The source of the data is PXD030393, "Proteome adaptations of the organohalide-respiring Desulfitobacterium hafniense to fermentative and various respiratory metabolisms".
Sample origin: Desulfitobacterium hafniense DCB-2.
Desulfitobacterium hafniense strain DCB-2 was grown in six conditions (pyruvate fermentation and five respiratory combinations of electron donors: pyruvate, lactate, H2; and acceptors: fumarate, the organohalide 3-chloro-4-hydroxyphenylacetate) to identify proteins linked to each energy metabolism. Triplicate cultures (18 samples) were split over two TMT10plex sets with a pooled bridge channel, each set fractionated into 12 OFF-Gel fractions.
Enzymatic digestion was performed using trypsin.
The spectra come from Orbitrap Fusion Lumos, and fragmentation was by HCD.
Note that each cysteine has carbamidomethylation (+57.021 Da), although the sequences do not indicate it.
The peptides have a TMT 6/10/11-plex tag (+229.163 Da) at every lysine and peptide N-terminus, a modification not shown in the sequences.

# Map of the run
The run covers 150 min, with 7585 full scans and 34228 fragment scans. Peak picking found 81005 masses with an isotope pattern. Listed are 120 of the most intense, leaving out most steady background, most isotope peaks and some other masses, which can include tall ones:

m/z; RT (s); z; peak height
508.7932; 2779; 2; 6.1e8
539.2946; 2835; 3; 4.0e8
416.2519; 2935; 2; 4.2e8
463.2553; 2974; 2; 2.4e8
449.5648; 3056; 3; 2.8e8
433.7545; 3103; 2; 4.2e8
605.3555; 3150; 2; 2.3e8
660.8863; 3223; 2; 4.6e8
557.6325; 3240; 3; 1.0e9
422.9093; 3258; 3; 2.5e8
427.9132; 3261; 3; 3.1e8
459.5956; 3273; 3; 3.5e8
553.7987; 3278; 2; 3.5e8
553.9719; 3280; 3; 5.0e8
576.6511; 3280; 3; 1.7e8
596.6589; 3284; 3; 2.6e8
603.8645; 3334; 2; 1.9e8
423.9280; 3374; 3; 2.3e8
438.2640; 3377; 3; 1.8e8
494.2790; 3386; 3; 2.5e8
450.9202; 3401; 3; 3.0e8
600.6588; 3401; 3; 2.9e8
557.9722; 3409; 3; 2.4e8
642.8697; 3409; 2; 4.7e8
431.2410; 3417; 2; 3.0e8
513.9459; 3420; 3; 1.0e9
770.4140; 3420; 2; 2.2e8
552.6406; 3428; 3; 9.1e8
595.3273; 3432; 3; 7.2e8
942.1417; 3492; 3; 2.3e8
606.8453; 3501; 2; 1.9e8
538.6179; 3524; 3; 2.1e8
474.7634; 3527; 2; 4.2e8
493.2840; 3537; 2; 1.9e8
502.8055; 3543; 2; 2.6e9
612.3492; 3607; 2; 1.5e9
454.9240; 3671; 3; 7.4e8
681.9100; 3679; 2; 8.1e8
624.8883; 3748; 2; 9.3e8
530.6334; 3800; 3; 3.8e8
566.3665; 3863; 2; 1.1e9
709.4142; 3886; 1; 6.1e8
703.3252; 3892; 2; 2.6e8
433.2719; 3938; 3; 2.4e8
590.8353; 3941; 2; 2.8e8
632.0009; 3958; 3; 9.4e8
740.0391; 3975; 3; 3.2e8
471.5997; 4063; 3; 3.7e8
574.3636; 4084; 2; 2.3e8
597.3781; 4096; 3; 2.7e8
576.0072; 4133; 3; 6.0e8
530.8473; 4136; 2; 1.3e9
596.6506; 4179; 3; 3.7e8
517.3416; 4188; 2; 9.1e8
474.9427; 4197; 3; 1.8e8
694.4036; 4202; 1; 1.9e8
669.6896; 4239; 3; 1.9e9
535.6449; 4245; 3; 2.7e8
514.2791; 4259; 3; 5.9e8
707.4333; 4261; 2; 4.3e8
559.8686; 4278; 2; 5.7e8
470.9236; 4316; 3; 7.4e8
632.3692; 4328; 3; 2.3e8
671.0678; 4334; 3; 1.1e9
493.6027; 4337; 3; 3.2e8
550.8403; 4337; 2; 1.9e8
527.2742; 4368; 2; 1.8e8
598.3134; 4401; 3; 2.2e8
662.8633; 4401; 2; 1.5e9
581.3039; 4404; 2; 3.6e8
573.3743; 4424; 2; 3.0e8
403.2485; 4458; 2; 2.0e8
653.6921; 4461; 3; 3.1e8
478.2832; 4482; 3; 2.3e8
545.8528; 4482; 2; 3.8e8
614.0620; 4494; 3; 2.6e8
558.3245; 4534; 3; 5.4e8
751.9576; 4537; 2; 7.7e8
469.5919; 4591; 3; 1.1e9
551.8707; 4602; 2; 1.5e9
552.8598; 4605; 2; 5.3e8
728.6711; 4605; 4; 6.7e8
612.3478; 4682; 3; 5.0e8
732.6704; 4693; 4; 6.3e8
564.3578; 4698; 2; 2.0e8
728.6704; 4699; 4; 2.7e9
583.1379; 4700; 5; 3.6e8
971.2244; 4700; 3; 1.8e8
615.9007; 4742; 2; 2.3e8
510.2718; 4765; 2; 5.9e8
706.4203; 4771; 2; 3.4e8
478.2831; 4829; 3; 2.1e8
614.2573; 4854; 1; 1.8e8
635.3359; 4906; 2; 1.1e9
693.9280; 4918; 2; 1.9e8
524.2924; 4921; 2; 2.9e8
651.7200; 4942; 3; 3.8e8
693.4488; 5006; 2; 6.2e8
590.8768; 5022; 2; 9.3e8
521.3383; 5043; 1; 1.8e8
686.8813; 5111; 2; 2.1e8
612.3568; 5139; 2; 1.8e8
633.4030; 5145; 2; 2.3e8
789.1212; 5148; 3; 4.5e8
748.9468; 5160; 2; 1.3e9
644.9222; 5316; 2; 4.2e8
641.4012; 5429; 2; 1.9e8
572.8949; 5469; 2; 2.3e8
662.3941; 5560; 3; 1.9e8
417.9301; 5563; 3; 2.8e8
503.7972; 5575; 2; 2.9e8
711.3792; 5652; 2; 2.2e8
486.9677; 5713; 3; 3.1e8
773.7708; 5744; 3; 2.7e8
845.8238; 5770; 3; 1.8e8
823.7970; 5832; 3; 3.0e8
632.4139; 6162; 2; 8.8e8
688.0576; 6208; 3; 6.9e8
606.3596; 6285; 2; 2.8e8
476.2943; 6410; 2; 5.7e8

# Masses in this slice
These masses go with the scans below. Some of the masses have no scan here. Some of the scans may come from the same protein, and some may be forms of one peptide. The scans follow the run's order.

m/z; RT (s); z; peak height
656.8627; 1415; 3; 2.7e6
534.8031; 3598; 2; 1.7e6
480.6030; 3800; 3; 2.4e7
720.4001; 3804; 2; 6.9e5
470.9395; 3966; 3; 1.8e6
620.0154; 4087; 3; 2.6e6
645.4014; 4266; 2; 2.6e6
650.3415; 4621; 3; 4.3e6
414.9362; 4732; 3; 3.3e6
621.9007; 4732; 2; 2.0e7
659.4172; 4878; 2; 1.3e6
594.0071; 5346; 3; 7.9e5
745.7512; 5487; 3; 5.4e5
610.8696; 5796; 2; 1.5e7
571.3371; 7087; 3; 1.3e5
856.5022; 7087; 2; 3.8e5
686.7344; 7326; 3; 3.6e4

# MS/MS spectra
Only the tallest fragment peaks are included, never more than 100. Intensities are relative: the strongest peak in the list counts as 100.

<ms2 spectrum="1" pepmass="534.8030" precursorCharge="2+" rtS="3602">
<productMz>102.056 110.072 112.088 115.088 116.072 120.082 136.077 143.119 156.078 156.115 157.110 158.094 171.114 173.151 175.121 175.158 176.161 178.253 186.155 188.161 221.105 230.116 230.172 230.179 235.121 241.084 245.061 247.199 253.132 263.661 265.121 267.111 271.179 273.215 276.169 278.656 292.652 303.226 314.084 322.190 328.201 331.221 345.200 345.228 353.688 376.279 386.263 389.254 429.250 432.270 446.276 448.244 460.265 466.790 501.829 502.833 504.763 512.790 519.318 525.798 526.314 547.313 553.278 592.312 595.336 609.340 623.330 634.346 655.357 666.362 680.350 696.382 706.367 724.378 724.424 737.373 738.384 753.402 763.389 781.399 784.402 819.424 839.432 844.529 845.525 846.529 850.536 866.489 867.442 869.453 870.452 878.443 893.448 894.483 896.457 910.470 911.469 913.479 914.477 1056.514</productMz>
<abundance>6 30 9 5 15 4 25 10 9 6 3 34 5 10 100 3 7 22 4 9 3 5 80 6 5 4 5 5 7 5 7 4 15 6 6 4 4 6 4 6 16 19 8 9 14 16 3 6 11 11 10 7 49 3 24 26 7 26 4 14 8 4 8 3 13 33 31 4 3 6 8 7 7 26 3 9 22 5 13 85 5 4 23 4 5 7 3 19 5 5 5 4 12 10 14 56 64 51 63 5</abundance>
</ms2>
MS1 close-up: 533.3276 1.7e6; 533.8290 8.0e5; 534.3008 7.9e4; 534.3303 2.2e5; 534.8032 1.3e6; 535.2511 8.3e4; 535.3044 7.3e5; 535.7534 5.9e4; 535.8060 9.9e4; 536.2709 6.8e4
Suggested sequence: TEYTGLR, very strong
Ion assignments: 102.056 [imm. E], 112.088 [imm. R-NH3], 136.077 [imm. Y], 157.110 [y1-H2O], 158.094 [y1-NH3], 175.121 [y1], 230.172 [tag ion], 271.179 [y2-NH3], 303.226 [a1], 328.201 [y3-NH3], 331.221 [b1], 345.228 [y3], 429.250 [y4-NH3], 432.270 [a2], 446.276 [y4], 460.265 [b2], 525.798 [parent-H2O++], 592.312 [y5-NH3], 595.336 [a3], 609.340 [y5], 623.330 [b3], 696.382 [a4], 706.367 [b4-H2O], 724.378 [b4], 738.384 [y6], 753.402 [a5], 763.389 [b5-H2O], 781.399 [b5], 866.489 [a6], 894.483 [b6]

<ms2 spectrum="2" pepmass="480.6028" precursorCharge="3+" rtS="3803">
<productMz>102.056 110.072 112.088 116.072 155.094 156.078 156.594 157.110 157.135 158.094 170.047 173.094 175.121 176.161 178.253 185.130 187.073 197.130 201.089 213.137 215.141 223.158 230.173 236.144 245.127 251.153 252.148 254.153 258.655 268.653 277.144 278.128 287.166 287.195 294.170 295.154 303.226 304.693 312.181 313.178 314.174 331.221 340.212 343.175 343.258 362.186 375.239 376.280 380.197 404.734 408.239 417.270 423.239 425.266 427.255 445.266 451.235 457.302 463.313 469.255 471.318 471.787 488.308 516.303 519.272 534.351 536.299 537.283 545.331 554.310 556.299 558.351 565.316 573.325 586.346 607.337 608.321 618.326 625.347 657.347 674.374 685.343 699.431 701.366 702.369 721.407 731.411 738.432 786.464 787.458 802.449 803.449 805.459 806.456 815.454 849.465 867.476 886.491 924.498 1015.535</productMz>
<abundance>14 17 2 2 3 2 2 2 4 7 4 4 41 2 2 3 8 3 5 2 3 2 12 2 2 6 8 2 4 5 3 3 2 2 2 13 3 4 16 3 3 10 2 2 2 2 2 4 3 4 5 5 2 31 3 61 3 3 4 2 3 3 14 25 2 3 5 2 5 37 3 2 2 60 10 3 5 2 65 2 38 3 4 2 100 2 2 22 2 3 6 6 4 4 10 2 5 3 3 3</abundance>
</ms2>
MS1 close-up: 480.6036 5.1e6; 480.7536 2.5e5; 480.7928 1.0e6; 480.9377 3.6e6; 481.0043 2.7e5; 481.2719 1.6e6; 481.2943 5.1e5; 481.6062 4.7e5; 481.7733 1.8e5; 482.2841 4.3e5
Suggested sequence: TNAGELAELHR, very strong
Ion assignments: 102.056 [imm. E], 110.072 [imm. H], 112.088 [imm. R-NH3], 156.594 [y2++], 157.110 [y1-H2O], 157.135 [int LA-CO], 158.094 [y1-NH3], 173.094 [int AE-CO], 175.121 [y1], 185.130 [int LA], 187.073 [int GE], 201.089 [int AE], 213.137 [y3++], 223.158 [int LH-CO], 230.173 [tag ion], 251.153 [int LH], 268.653 [y4-H2O++], 294.170 [y2-H2O], 295.154 [y2-NH3], 303.226 [a1], 312.181 [y2], 313.178 [y5++], 314.174 [int ELA], 331.221 [b1], 362.186 [int ELH-H2O], 380.197 [int ELH], 408.239 [y3-NH3], 417.270 [a2], 425.266 [y3], 427.255 [b2-H2O], 445.266 [b2], 451.235 [int AELH], 488.308 [a3], 516.303 [b3], 536.299 [y4-H2O], 537.283 [y4-NH3], 545.331 [a4], 554.310 [y4], 556.299 [b4-NH3], 573.325 [b4], 607.337 [y5-H2O], 608.321 [y5-NH3], 625.347 [y5], 674.374 [a5], 685.343 [b5-NH3], 702.369 [b5], 721.407 [y6-NH3], 738.432 [y6], 787.458 [a6], 815.454 [b6], 849.465 [y7-H2O], 867.476 [y7], 886.491 [b7], 924.498 [y8], 1015.535 [b8]

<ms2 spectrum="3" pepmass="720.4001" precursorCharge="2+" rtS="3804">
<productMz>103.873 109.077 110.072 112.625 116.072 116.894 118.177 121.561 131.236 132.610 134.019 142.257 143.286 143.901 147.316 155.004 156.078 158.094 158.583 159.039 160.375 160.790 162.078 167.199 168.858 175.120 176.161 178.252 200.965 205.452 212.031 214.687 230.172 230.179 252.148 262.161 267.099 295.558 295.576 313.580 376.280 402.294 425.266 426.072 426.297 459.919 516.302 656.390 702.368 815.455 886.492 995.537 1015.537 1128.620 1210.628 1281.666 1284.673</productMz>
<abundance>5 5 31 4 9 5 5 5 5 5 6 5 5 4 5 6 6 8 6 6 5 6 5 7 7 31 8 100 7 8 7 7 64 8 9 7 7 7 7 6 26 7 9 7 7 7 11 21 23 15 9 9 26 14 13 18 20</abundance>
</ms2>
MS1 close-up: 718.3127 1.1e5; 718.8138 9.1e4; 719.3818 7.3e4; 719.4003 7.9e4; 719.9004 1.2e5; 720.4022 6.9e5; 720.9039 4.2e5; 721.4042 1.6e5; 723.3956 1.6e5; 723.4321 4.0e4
The same neutral mass as scan 2, in a different charge state and at about the same time. Recurring here: scan 2's b3, b5, b6, b7, b8, y1 and y3.
Suggested sequence: TNAGELAELHR, very strong
Ion assignments: 110.072 [imm. H], 158.094 [y1-NH3], 175.120 [y1], 230.172 [tag ion], 425.266 [y3], 516.302 [b3], 702.368 [b5], 815.455 [b6], 886.492 [b7], 995.537 [y9], 1015.537 [b8], 1128.620 [b9]

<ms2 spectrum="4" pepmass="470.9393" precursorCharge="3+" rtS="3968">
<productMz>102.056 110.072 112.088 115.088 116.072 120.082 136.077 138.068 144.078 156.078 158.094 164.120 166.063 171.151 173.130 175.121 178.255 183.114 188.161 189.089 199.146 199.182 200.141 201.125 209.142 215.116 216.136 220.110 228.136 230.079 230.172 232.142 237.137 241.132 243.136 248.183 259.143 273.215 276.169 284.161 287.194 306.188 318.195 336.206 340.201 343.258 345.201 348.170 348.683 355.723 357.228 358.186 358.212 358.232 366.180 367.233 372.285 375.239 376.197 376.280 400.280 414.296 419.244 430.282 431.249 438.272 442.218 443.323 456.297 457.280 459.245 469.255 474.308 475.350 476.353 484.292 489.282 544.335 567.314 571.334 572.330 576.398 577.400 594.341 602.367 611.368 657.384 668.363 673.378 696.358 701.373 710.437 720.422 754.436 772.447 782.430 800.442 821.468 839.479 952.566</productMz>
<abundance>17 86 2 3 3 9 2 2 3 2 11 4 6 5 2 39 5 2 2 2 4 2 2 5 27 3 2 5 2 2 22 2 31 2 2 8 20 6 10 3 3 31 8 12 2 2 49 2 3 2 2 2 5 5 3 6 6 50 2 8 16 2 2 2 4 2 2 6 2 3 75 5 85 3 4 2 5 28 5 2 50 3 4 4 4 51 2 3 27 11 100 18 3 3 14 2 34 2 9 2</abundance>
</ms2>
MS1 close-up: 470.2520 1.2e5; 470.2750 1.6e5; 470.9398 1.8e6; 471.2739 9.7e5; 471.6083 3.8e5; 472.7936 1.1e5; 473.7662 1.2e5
Suggested sequence: N(+0.98)NLEVHVVTR, very strong
Ion assignments: 102.056 [imm. E], 110.072 [imm. H], 112.088 [imm. R-NH3], 158.094 [y1-NH3], 171.151 [int VV-CO], 173.130 [int VT-CO], 175.121 [y1], 183.114 [int VT-H2O], 199.146 [int VV], 200.141 [int NL-CO], 201.125 [int VT], 209.142 [int VH-CO], 228.136 [int NL], 230.172 [tag ion], 237.137 [int VH], 243.136 [int LE], 259.143 [y2-NH3], 276.169 [y2], 306.188 [y5++], 318.195 [y8+++], 336.206 [int VHV], 345.201 [b1], 348.170 [int EVH-H2O], 355.723 [y6++], 357.228 [y3-H2O], 358.212 [y3-NH3], 366.180 [int EVH], 375.239 [y3], 431.249 [a2], 442.218 [b2-NH3], 456.297 [y4-H2O], 457.280 [y4-NH3], 459.245 [b2], 469.255 [b6++], 474.308 [y4], 544.335 [a3], 572.330 [b3], 594.341 [y5-NH3], 611.368 [y5], 673.378 [a4], 701.373 [b4], 710.437 [y6], 772.447 [a5], 782.430 [b5-H2O], 800.442 [b5], 821.468 [y7-H2O], 839.479 [y7], 952.566 [y8]

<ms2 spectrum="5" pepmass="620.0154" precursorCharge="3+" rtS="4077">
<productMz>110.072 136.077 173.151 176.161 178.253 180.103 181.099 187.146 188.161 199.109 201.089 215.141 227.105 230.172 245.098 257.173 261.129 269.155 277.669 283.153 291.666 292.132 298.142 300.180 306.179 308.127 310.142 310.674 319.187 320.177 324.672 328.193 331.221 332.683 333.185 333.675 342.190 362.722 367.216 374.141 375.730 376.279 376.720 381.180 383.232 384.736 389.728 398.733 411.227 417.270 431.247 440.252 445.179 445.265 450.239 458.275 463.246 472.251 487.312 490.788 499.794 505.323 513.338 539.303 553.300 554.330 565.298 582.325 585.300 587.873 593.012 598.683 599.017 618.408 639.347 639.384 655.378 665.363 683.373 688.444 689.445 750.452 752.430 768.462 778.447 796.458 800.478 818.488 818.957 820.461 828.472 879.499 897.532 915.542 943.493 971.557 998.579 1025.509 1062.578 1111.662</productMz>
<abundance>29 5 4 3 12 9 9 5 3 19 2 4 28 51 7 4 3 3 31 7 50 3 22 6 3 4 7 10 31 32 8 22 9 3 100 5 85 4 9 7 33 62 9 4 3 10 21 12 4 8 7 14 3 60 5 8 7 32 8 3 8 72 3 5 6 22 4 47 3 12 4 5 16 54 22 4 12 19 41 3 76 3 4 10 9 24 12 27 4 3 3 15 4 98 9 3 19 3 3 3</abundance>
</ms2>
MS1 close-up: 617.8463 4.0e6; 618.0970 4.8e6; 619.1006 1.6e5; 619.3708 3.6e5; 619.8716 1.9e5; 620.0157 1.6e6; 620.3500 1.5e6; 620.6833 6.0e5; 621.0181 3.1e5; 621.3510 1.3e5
Suggested sequence: TNHTIM(+15.99)PEALEK, very strong
Ion assignments: 110.072 [imm. H], 187.146 [int TI-CO], 199.109 [int PE-CO], 201.089 [int EA], 215.141 [int TI], 227.105 [int PE], 230.172 [tag ion], 245.098 [int M(+15.99)P], 261.129 [int IM(+15.99)], 283.153 [b3-NH3++], 291.666 [b3++], 298.142 [int PEA], 331.221 [b1], 333.185 [b4-H2O++], 333.675 [b4-NH3++], 342.190 [b4++], 374.141 [int M(+15.99)PE], 376.279 [y1], 389.728 [b5-H2O++], 398.733 [b5++], 411.227 [int PEAL], 417.270 [a2], 445.179 [int M(+15.99)PEA], 445.265 [b2], 458.275 [y6++], 463.246 [b6-H2O++], 472.251 [b6++], 487.312 [y2-H2O], 505.323 [y2], 554.330 [a3], 565.298 [b3-NH3], 582.325 [b3], 585.300 [b8++], 598.683 [parent-CH4SO+++], 618.408 [y3], 655.378 [a4], 665.363 [b4-H2O], 683.373 [b4], 689.445 [y4], 768.462 [a5], 778.447 [b5-H2O], 796.458 [b5], 800.478 [y5-H2O], 818.488 [y5], 879.499 [b6-CH4SO], 897.532 [y6-H2O], 915.542 [y6], 943.493 [b6], 998.579 [y7-CH4SO], 1062.578 [y7], 1111.662 [y8-CH4SO]

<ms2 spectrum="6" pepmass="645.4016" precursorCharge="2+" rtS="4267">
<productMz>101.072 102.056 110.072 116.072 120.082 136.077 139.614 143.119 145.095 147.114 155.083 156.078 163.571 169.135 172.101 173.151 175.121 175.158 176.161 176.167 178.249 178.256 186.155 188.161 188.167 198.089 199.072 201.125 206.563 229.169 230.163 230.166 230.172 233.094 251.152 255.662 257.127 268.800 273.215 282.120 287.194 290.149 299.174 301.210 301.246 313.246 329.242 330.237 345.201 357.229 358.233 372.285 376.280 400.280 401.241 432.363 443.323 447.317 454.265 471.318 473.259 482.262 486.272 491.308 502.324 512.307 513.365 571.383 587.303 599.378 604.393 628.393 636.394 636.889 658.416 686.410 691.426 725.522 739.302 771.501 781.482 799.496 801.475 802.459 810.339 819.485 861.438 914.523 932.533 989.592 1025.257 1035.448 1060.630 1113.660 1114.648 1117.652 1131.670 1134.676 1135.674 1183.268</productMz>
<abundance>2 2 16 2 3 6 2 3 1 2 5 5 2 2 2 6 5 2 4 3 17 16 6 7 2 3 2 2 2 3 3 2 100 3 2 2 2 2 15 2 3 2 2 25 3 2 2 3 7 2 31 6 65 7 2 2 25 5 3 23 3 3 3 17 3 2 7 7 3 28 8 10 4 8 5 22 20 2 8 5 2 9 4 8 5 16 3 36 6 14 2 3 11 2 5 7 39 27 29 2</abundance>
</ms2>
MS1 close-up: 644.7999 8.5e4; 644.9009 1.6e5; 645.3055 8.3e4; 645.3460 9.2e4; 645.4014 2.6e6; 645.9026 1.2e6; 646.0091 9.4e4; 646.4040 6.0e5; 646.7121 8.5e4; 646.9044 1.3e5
Suggested sequence: AGIQSIDK, very strong
Ion assignments: 101.072 [imm. Q], 201.125 [int SI], 230.172 [tag ion], 273.215 [a1], 299.174 [int GIQ], 301.210 [b1], 330.237 [a2], 358.233 [b2], 376.280 [y1], 401.241 [y5-H2O++], 443.323 [a3], 471.318 [b3], 491.308 [y2], 571.383 [a4], 599.378 [b4], 604.393 [y3], 636.394 [parent-H2O++], 636.889 [parent-NH3++], 658.416 [a5], 686.410 [b5], 691.426 [y4], 771.501 [a6], 781.482 [b6-H2O], 799.496 [b6], 801.475 [y5-H2O], 802.459 [y5-NH3], 819.485 [y5], 914.523 [b7], 989.592 [y7]

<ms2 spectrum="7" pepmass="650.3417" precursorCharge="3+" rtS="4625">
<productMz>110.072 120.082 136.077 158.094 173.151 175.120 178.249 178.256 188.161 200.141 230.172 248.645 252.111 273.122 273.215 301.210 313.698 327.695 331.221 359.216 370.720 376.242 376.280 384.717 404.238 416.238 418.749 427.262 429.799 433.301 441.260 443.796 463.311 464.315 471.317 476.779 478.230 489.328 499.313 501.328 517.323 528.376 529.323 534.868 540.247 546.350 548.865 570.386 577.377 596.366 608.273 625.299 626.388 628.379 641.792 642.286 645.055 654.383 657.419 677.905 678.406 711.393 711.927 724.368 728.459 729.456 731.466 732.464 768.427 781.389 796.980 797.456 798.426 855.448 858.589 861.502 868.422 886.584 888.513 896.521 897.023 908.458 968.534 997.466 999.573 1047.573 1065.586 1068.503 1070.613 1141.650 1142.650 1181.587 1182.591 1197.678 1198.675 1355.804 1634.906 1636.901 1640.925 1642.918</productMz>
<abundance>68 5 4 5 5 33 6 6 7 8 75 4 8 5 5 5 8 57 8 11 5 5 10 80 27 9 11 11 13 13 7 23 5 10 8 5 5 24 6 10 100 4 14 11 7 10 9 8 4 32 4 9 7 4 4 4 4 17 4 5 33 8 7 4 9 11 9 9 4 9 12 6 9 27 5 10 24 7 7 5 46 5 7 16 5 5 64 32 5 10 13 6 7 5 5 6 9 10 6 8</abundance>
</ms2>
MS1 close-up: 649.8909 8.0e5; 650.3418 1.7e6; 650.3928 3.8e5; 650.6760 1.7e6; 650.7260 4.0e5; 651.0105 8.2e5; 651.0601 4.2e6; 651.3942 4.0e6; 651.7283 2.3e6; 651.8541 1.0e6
Suggested sequence: SSLHNIAESGVFSTDR, very strong
Ion assignments: 110.072 [imm. H], 120.082 [imm. F], 158.094 [y1-NH3], 175.120 [y1], 230.172 [tag ion], 252.111 [int HN], 273.122 [y2-NH3], 327.695 [b4++], 376.242 [a2], 384.717 [b5++], 404.238 [b2], 441.260 [b6++], 476.779 [b7++], 478.230 [y4], 489.328 [a3], 499.313 [b3-H2O], 517.323 [b3], 608.273 [y5-NH3], 625.299 [y5], 626.388 [a4], 654.383 [b4], 724.368 [y6], 768.427 [b5], 781.389 [y7], 868.422 [y8], 997.466 [y9], 1068.503 [y10], 1181.587 [y11], 1182.591 [y11 isotope]
Apparently also in the isolation window: EGLKPLGSDYGK, charge 3, m/z 651.06; its peaks: 376.280 [y1], 416.238 [b2], 433.301 [y2], 529.323 [b3], 596.366 [y3], 711.393 [y4], 798.426 [y5], 855.448 [y6], 886.584 [b4], 968.534 [y7], 1065.586 [y8], 1355.804 [b9]

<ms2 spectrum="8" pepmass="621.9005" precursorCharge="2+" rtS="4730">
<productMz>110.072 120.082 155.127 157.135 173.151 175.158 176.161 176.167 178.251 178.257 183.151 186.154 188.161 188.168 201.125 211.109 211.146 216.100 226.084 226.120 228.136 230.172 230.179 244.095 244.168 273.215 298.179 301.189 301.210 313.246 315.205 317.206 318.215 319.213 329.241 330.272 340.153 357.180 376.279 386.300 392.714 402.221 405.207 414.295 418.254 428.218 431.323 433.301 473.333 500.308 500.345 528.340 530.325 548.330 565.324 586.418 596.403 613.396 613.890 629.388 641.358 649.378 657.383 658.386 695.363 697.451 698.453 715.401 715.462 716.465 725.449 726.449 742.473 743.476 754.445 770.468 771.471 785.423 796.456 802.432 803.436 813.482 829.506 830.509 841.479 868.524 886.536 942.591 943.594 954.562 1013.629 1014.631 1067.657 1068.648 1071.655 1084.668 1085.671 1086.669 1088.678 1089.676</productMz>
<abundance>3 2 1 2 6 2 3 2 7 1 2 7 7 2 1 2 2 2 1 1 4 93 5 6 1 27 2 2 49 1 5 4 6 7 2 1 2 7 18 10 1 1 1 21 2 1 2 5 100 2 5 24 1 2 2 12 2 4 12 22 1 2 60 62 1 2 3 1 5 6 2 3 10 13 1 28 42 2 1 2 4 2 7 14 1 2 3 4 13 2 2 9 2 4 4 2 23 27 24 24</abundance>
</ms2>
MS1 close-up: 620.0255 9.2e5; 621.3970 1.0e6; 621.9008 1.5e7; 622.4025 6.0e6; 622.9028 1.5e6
Suggested sequence: ALNELPK, very strong
Ion assignments: 230.172 [tag ion], 273.215 [a1], 301.210 [b1], 357.180 [int LNE], 376.279 [y1], 386.300 [a2], 414.295 [b2], 473.333 [y2], 500.345 [a3], 528.340 [b3], 586.418 [y3], 629.388 [a4], 657.383 [b4], 697.451 [y4-H2O], 715.462 [y4], 742.473 [a5], 770.468 [b5], 829.506 [y5], 942.591 [y6]

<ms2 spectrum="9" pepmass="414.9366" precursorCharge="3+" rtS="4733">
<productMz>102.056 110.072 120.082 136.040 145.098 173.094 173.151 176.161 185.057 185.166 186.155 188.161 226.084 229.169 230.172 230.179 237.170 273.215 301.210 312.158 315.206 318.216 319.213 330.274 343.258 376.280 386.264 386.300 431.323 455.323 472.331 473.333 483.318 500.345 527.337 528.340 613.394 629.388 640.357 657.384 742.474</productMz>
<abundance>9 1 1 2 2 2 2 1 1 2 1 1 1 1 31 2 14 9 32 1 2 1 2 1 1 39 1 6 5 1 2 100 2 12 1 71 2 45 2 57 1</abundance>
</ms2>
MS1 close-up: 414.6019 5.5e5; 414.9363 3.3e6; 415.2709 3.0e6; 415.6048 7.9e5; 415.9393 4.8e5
Same neutral mass as scan 8, at another charge and at about the same time. Recurring here: scan 8's b1, b3, b4, y1 and y2.
Suggested sequence: ALNELPK, very strong
Ion assignments: 102.056 [imm. E], 230.172 [tag ion], 237.170 [y2++], 273.215 [a1], 301.210 [b1], 376.280 [y1], 386.300 [a2], 455.323 [y2-H2O], 473.333 [y2], 500.345 [a3], 528.340 [b3], 629.388 [a4], 640.357 [b4-NH3], 657.384 [b4]

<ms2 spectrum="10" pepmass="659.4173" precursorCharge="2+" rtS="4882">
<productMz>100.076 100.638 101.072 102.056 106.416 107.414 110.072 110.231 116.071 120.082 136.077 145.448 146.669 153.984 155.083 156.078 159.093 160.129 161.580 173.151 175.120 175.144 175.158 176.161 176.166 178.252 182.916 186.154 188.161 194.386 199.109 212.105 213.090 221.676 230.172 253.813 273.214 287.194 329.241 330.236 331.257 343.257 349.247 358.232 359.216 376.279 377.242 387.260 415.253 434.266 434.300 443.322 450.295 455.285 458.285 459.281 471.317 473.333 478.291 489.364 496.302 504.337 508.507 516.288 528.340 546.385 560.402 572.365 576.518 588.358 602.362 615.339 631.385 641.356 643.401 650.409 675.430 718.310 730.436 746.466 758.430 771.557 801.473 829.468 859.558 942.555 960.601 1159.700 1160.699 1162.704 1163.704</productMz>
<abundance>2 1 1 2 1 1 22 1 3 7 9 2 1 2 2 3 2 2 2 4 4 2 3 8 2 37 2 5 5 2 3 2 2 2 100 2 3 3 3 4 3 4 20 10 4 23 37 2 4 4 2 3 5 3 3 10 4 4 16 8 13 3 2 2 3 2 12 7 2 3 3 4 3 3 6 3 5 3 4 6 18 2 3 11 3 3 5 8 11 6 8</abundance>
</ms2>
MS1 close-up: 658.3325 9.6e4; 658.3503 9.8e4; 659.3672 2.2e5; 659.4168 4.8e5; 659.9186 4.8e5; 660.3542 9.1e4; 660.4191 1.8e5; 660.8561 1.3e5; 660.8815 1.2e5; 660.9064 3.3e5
Suggested sequence: QTIADALK, very strong
Ion assignments: 101.072 [imm. Q], 230.172 [tag ion], 330.236 [a1], 358.232 [b1], 376.279 [y1], 459.281 [b2], 489.364 [y2], 560.402 [y3], 572.365 [b3], 643.401 [b4], 650.409 [parent-H2O++], 675.430 [y4], 730.436 [a5], 746.466 [y5], 758.430 [b5], 801.473 [a6], 829.468 [b6], 859.558 [y6], 942.555 [b7], 960.601 [y7]

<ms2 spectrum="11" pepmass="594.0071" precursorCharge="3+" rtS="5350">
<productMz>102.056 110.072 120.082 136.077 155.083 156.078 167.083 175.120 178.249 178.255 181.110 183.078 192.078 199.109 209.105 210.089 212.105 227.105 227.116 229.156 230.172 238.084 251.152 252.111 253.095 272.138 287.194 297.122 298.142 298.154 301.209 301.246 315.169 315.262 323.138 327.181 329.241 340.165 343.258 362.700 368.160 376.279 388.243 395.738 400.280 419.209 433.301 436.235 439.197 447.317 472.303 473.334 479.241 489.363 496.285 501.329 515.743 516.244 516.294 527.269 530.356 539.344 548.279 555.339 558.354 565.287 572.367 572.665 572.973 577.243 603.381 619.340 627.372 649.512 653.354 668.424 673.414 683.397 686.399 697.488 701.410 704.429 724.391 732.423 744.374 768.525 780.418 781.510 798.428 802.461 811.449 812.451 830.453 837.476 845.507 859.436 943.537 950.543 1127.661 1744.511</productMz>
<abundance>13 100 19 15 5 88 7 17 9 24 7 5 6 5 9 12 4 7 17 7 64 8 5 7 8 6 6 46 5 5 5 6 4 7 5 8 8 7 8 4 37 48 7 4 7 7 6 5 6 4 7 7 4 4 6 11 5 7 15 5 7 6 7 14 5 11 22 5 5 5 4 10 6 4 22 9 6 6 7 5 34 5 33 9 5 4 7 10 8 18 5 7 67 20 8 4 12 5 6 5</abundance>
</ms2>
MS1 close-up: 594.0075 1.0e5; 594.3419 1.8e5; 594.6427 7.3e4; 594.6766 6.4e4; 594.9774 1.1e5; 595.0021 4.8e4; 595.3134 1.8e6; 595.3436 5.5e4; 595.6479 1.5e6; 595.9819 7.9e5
Suggested sequence: GLTAEEILAHNLNR, very strong
Ion assignments: 102.056 [imm. E], 110.072 [imm. H], 175.120 [y1], 230.172 [tag ion], 272.138 [y2-NH3], 287.194 [b1], 327.181 [y5++], 362.700 [y6++], 400.280 [b2], 436.235 [int LAHN], 473.334 [a3], 479.241 [int HNLN], 501.329 [b3], 516.294 [y4], 572.367 [b4], 653.354 [y5], 673.414 [a5], 683.397 [b5-H2O], 701.410 [b5], 724.391 [y6], 802.461 [a6], 830.453 [b6], 837.476 [y7], 943.537 [b7], 1127.661 [b9]

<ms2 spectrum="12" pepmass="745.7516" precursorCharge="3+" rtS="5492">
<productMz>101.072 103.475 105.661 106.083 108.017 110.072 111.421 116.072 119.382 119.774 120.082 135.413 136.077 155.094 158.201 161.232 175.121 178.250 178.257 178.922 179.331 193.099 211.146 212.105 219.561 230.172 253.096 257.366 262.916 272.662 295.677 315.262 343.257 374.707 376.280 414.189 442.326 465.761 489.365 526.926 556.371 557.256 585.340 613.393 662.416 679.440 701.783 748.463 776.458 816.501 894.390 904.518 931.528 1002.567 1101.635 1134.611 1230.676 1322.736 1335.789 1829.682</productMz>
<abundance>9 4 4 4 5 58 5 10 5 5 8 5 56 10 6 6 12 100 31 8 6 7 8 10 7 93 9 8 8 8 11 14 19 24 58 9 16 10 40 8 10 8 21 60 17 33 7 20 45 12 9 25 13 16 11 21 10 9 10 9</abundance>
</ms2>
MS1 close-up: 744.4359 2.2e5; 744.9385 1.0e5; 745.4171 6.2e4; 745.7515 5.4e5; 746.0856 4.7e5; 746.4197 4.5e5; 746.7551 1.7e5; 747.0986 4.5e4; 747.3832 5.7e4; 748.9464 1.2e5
Suggested sequence: IVNGYQTEVADHW(+3.99)LK, strong
Ion assignments: 101.072 [imm. Q], 110.072 [imm. H], 136.077 [imm. Y], 230.172 [tag ion], 253.096 [int DH], 315.262 [a1], 343.257 [b1], 376.280 [y1], 442.326 [b2], 489.365 [y2], 556.371 [b3], 613.393 [b4], 662.416 [y3-NH3], 679.440 [y3], 748.463 [a5], 776.458 [b5], 816.501 [y4], 904.518 [b6], 931.528 [y5], 1002.567 [y6], 1101.635 [y7], 1134.611 [b8], 1230.676 [y8]

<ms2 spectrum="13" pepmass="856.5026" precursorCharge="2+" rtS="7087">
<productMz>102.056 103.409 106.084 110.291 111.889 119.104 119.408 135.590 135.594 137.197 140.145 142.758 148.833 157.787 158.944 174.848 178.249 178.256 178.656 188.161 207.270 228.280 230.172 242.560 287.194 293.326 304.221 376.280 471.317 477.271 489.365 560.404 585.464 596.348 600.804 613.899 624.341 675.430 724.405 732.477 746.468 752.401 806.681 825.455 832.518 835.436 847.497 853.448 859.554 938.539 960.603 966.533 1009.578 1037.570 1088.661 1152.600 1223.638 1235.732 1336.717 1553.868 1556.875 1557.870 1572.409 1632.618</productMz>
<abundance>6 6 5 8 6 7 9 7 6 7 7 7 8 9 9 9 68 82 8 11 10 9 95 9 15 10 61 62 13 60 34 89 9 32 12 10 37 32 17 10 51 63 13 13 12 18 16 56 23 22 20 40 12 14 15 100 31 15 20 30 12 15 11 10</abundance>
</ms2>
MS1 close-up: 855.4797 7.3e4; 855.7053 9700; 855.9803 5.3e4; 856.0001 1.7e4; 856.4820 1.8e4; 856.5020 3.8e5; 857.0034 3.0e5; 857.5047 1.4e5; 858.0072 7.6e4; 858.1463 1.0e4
Against scan 10, the neutral mass is about 394.17 Da heavier. The peaks in common include that scan's y1, y2, y3, y4, y5, y6 and y7. Moved by the same mass: that scan's b1 to 752.401 (b4 here), b2 to 853.448 (b5 here), b3 to 966.533 (b6 here), b4 to 1037.570 (b7 here), b5 to 1152.600 (b8 here).
Suggested sequence: GW(+3.99)FQTIADALK, strong
Ion assignments: 230.172 [tag ion], 287.194 [b1], 376.280 [y1], 477.271 [b2], 489.365 [y2], 560.404 [y3], 596.348 [a3], 624.341 [b3], 675.430 [y4], 724.405 [a4], 746.468 [y5], 752.401 [b4], 825.455 [a5], 835.436 [b5-H2O], 847.497 [parent-H2O++], 853.448 [b5], 859.554 [y6], 938.539 [a6], 960.603 [y7], 966.533 [b6], 1009.578 [a7], 1037.570 [b7], 1088.661 [y8], 1152.600 [b8], 1223.638 [b9], 1235.732 [y9], 1336.717 [b10]

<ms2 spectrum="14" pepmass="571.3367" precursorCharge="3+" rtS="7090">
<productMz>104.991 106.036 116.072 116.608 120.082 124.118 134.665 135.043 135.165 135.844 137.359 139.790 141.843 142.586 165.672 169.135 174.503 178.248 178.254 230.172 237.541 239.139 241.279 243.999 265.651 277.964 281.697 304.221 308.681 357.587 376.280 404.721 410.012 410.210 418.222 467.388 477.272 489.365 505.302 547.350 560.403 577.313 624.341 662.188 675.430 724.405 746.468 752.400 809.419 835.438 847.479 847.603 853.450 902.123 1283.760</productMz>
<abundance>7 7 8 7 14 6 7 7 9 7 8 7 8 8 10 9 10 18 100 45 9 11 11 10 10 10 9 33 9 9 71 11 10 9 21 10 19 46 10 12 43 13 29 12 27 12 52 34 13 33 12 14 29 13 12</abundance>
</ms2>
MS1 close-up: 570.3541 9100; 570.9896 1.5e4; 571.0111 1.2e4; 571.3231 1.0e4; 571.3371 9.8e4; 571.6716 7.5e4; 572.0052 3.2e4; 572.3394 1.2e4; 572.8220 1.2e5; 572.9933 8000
Same neutral mass as scan 13, at another charge and at about the same time. The peaks in common include that scan's b3, b4, b5, y1, y2, y3, y4 and y5.
Suggested sequence: GW(+3.99)FQTIADALK, strong
Ion assignments: 120.082 [imm. F], 230.172 [tag ion], 376.280 [y1], 477.272 [b2], 489.365 [y2], 560.403 [y3], 624.341 [b3], 675.430 [y4], 724.405 [a4], 746.468 [y5], 752.400 [b4], 835.438 [b5-H2O], 853.450 [b5]

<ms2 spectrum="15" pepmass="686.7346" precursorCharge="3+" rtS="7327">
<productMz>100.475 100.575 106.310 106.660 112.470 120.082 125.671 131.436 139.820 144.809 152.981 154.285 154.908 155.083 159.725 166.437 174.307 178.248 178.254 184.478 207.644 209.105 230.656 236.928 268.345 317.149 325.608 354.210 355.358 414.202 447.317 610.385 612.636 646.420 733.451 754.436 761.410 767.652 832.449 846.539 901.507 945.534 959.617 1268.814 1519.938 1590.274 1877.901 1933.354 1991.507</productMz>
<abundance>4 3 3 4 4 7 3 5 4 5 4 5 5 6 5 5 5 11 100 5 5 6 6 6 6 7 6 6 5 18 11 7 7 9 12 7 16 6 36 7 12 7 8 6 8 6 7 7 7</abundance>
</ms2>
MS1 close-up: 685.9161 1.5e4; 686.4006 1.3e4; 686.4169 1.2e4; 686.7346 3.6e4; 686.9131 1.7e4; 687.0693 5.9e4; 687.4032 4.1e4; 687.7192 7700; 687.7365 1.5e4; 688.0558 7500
Suggested sequence: EFSPAAIVLFGSYAK, very strong
Ion assignments: 120.082 [imm. F], 447.317 [y2], 610.385 [y3], 754.436 [y5], 761.410 [b5], 832.449 [b6], 901.507 [y6], 945.534 [b7]

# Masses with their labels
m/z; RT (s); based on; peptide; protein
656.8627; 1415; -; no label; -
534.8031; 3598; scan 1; TEYTGLR; nuoH
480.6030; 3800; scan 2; TNAGELAELHR; Alpha-1,4 glucan phosphorylase (B8G1G6)
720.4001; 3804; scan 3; TNAGELAELHR; Alpha-1,4 glucan phosphorylase (B8G1G6)
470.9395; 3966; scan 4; N(+0.98)NLEVHVVTR; NAD-dependent epimerase/dehydratase (B8FTU9)
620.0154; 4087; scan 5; TNHTIM(+15.99)PEALEK; Alpha-1,4 glucan phosphorylase (B8G1G6)
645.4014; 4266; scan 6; AGIQSIDK; Polar amino acid ABC transporter, inner membrane subunit (B8FYZ4)
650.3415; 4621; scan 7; SSLHNIAESGVFSTDR; Alpha-1,4 glucan phosphorylase (B8G1G6)
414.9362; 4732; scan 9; ALNELPK; nuoH
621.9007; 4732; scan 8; ALNELPK; nuoH
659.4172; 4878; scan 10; QTIADALK; nuoH
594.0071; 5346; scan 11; GLTAEEILAHNLNR; Alpha-1,4 glucan phosphorylase (B8G1G6)
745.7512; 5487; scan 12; IVNGYQTEVADHW(+3.99)LK; Alpha-1,4 glucan phosphorylase (B8G1G6)
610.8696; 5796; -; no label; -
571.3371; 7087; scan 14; GW(+3.99)FQTIADALK; nuoH
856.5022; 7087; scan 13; GW(+3.99)FQTIADALK; nuoH
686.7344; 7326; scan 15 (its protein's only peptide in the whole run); EFSPAAIVLFGSYAK; DNA polymerase beta domain protein region (B8FS86) (rests on one peptide)

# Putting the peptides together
- Scans 1, 8, 9, 10, 13 and 14: 4 peptides of NADH-quinone oxidoreductase subunit H (nuoH, Q24UB9). These scans cover residues 6-12, 77-87 and 248-254 of its 351 residues.
- Scans 2, 3, 5, 7, 11 and 12: 5 peptides of Alpha-1,4 glucan phosphorylase (Dhaf_3199, B8G1G6). These scans cover residues 152-166, 355-366, 490-500, 689-702 and 778-793 of its 811 residues.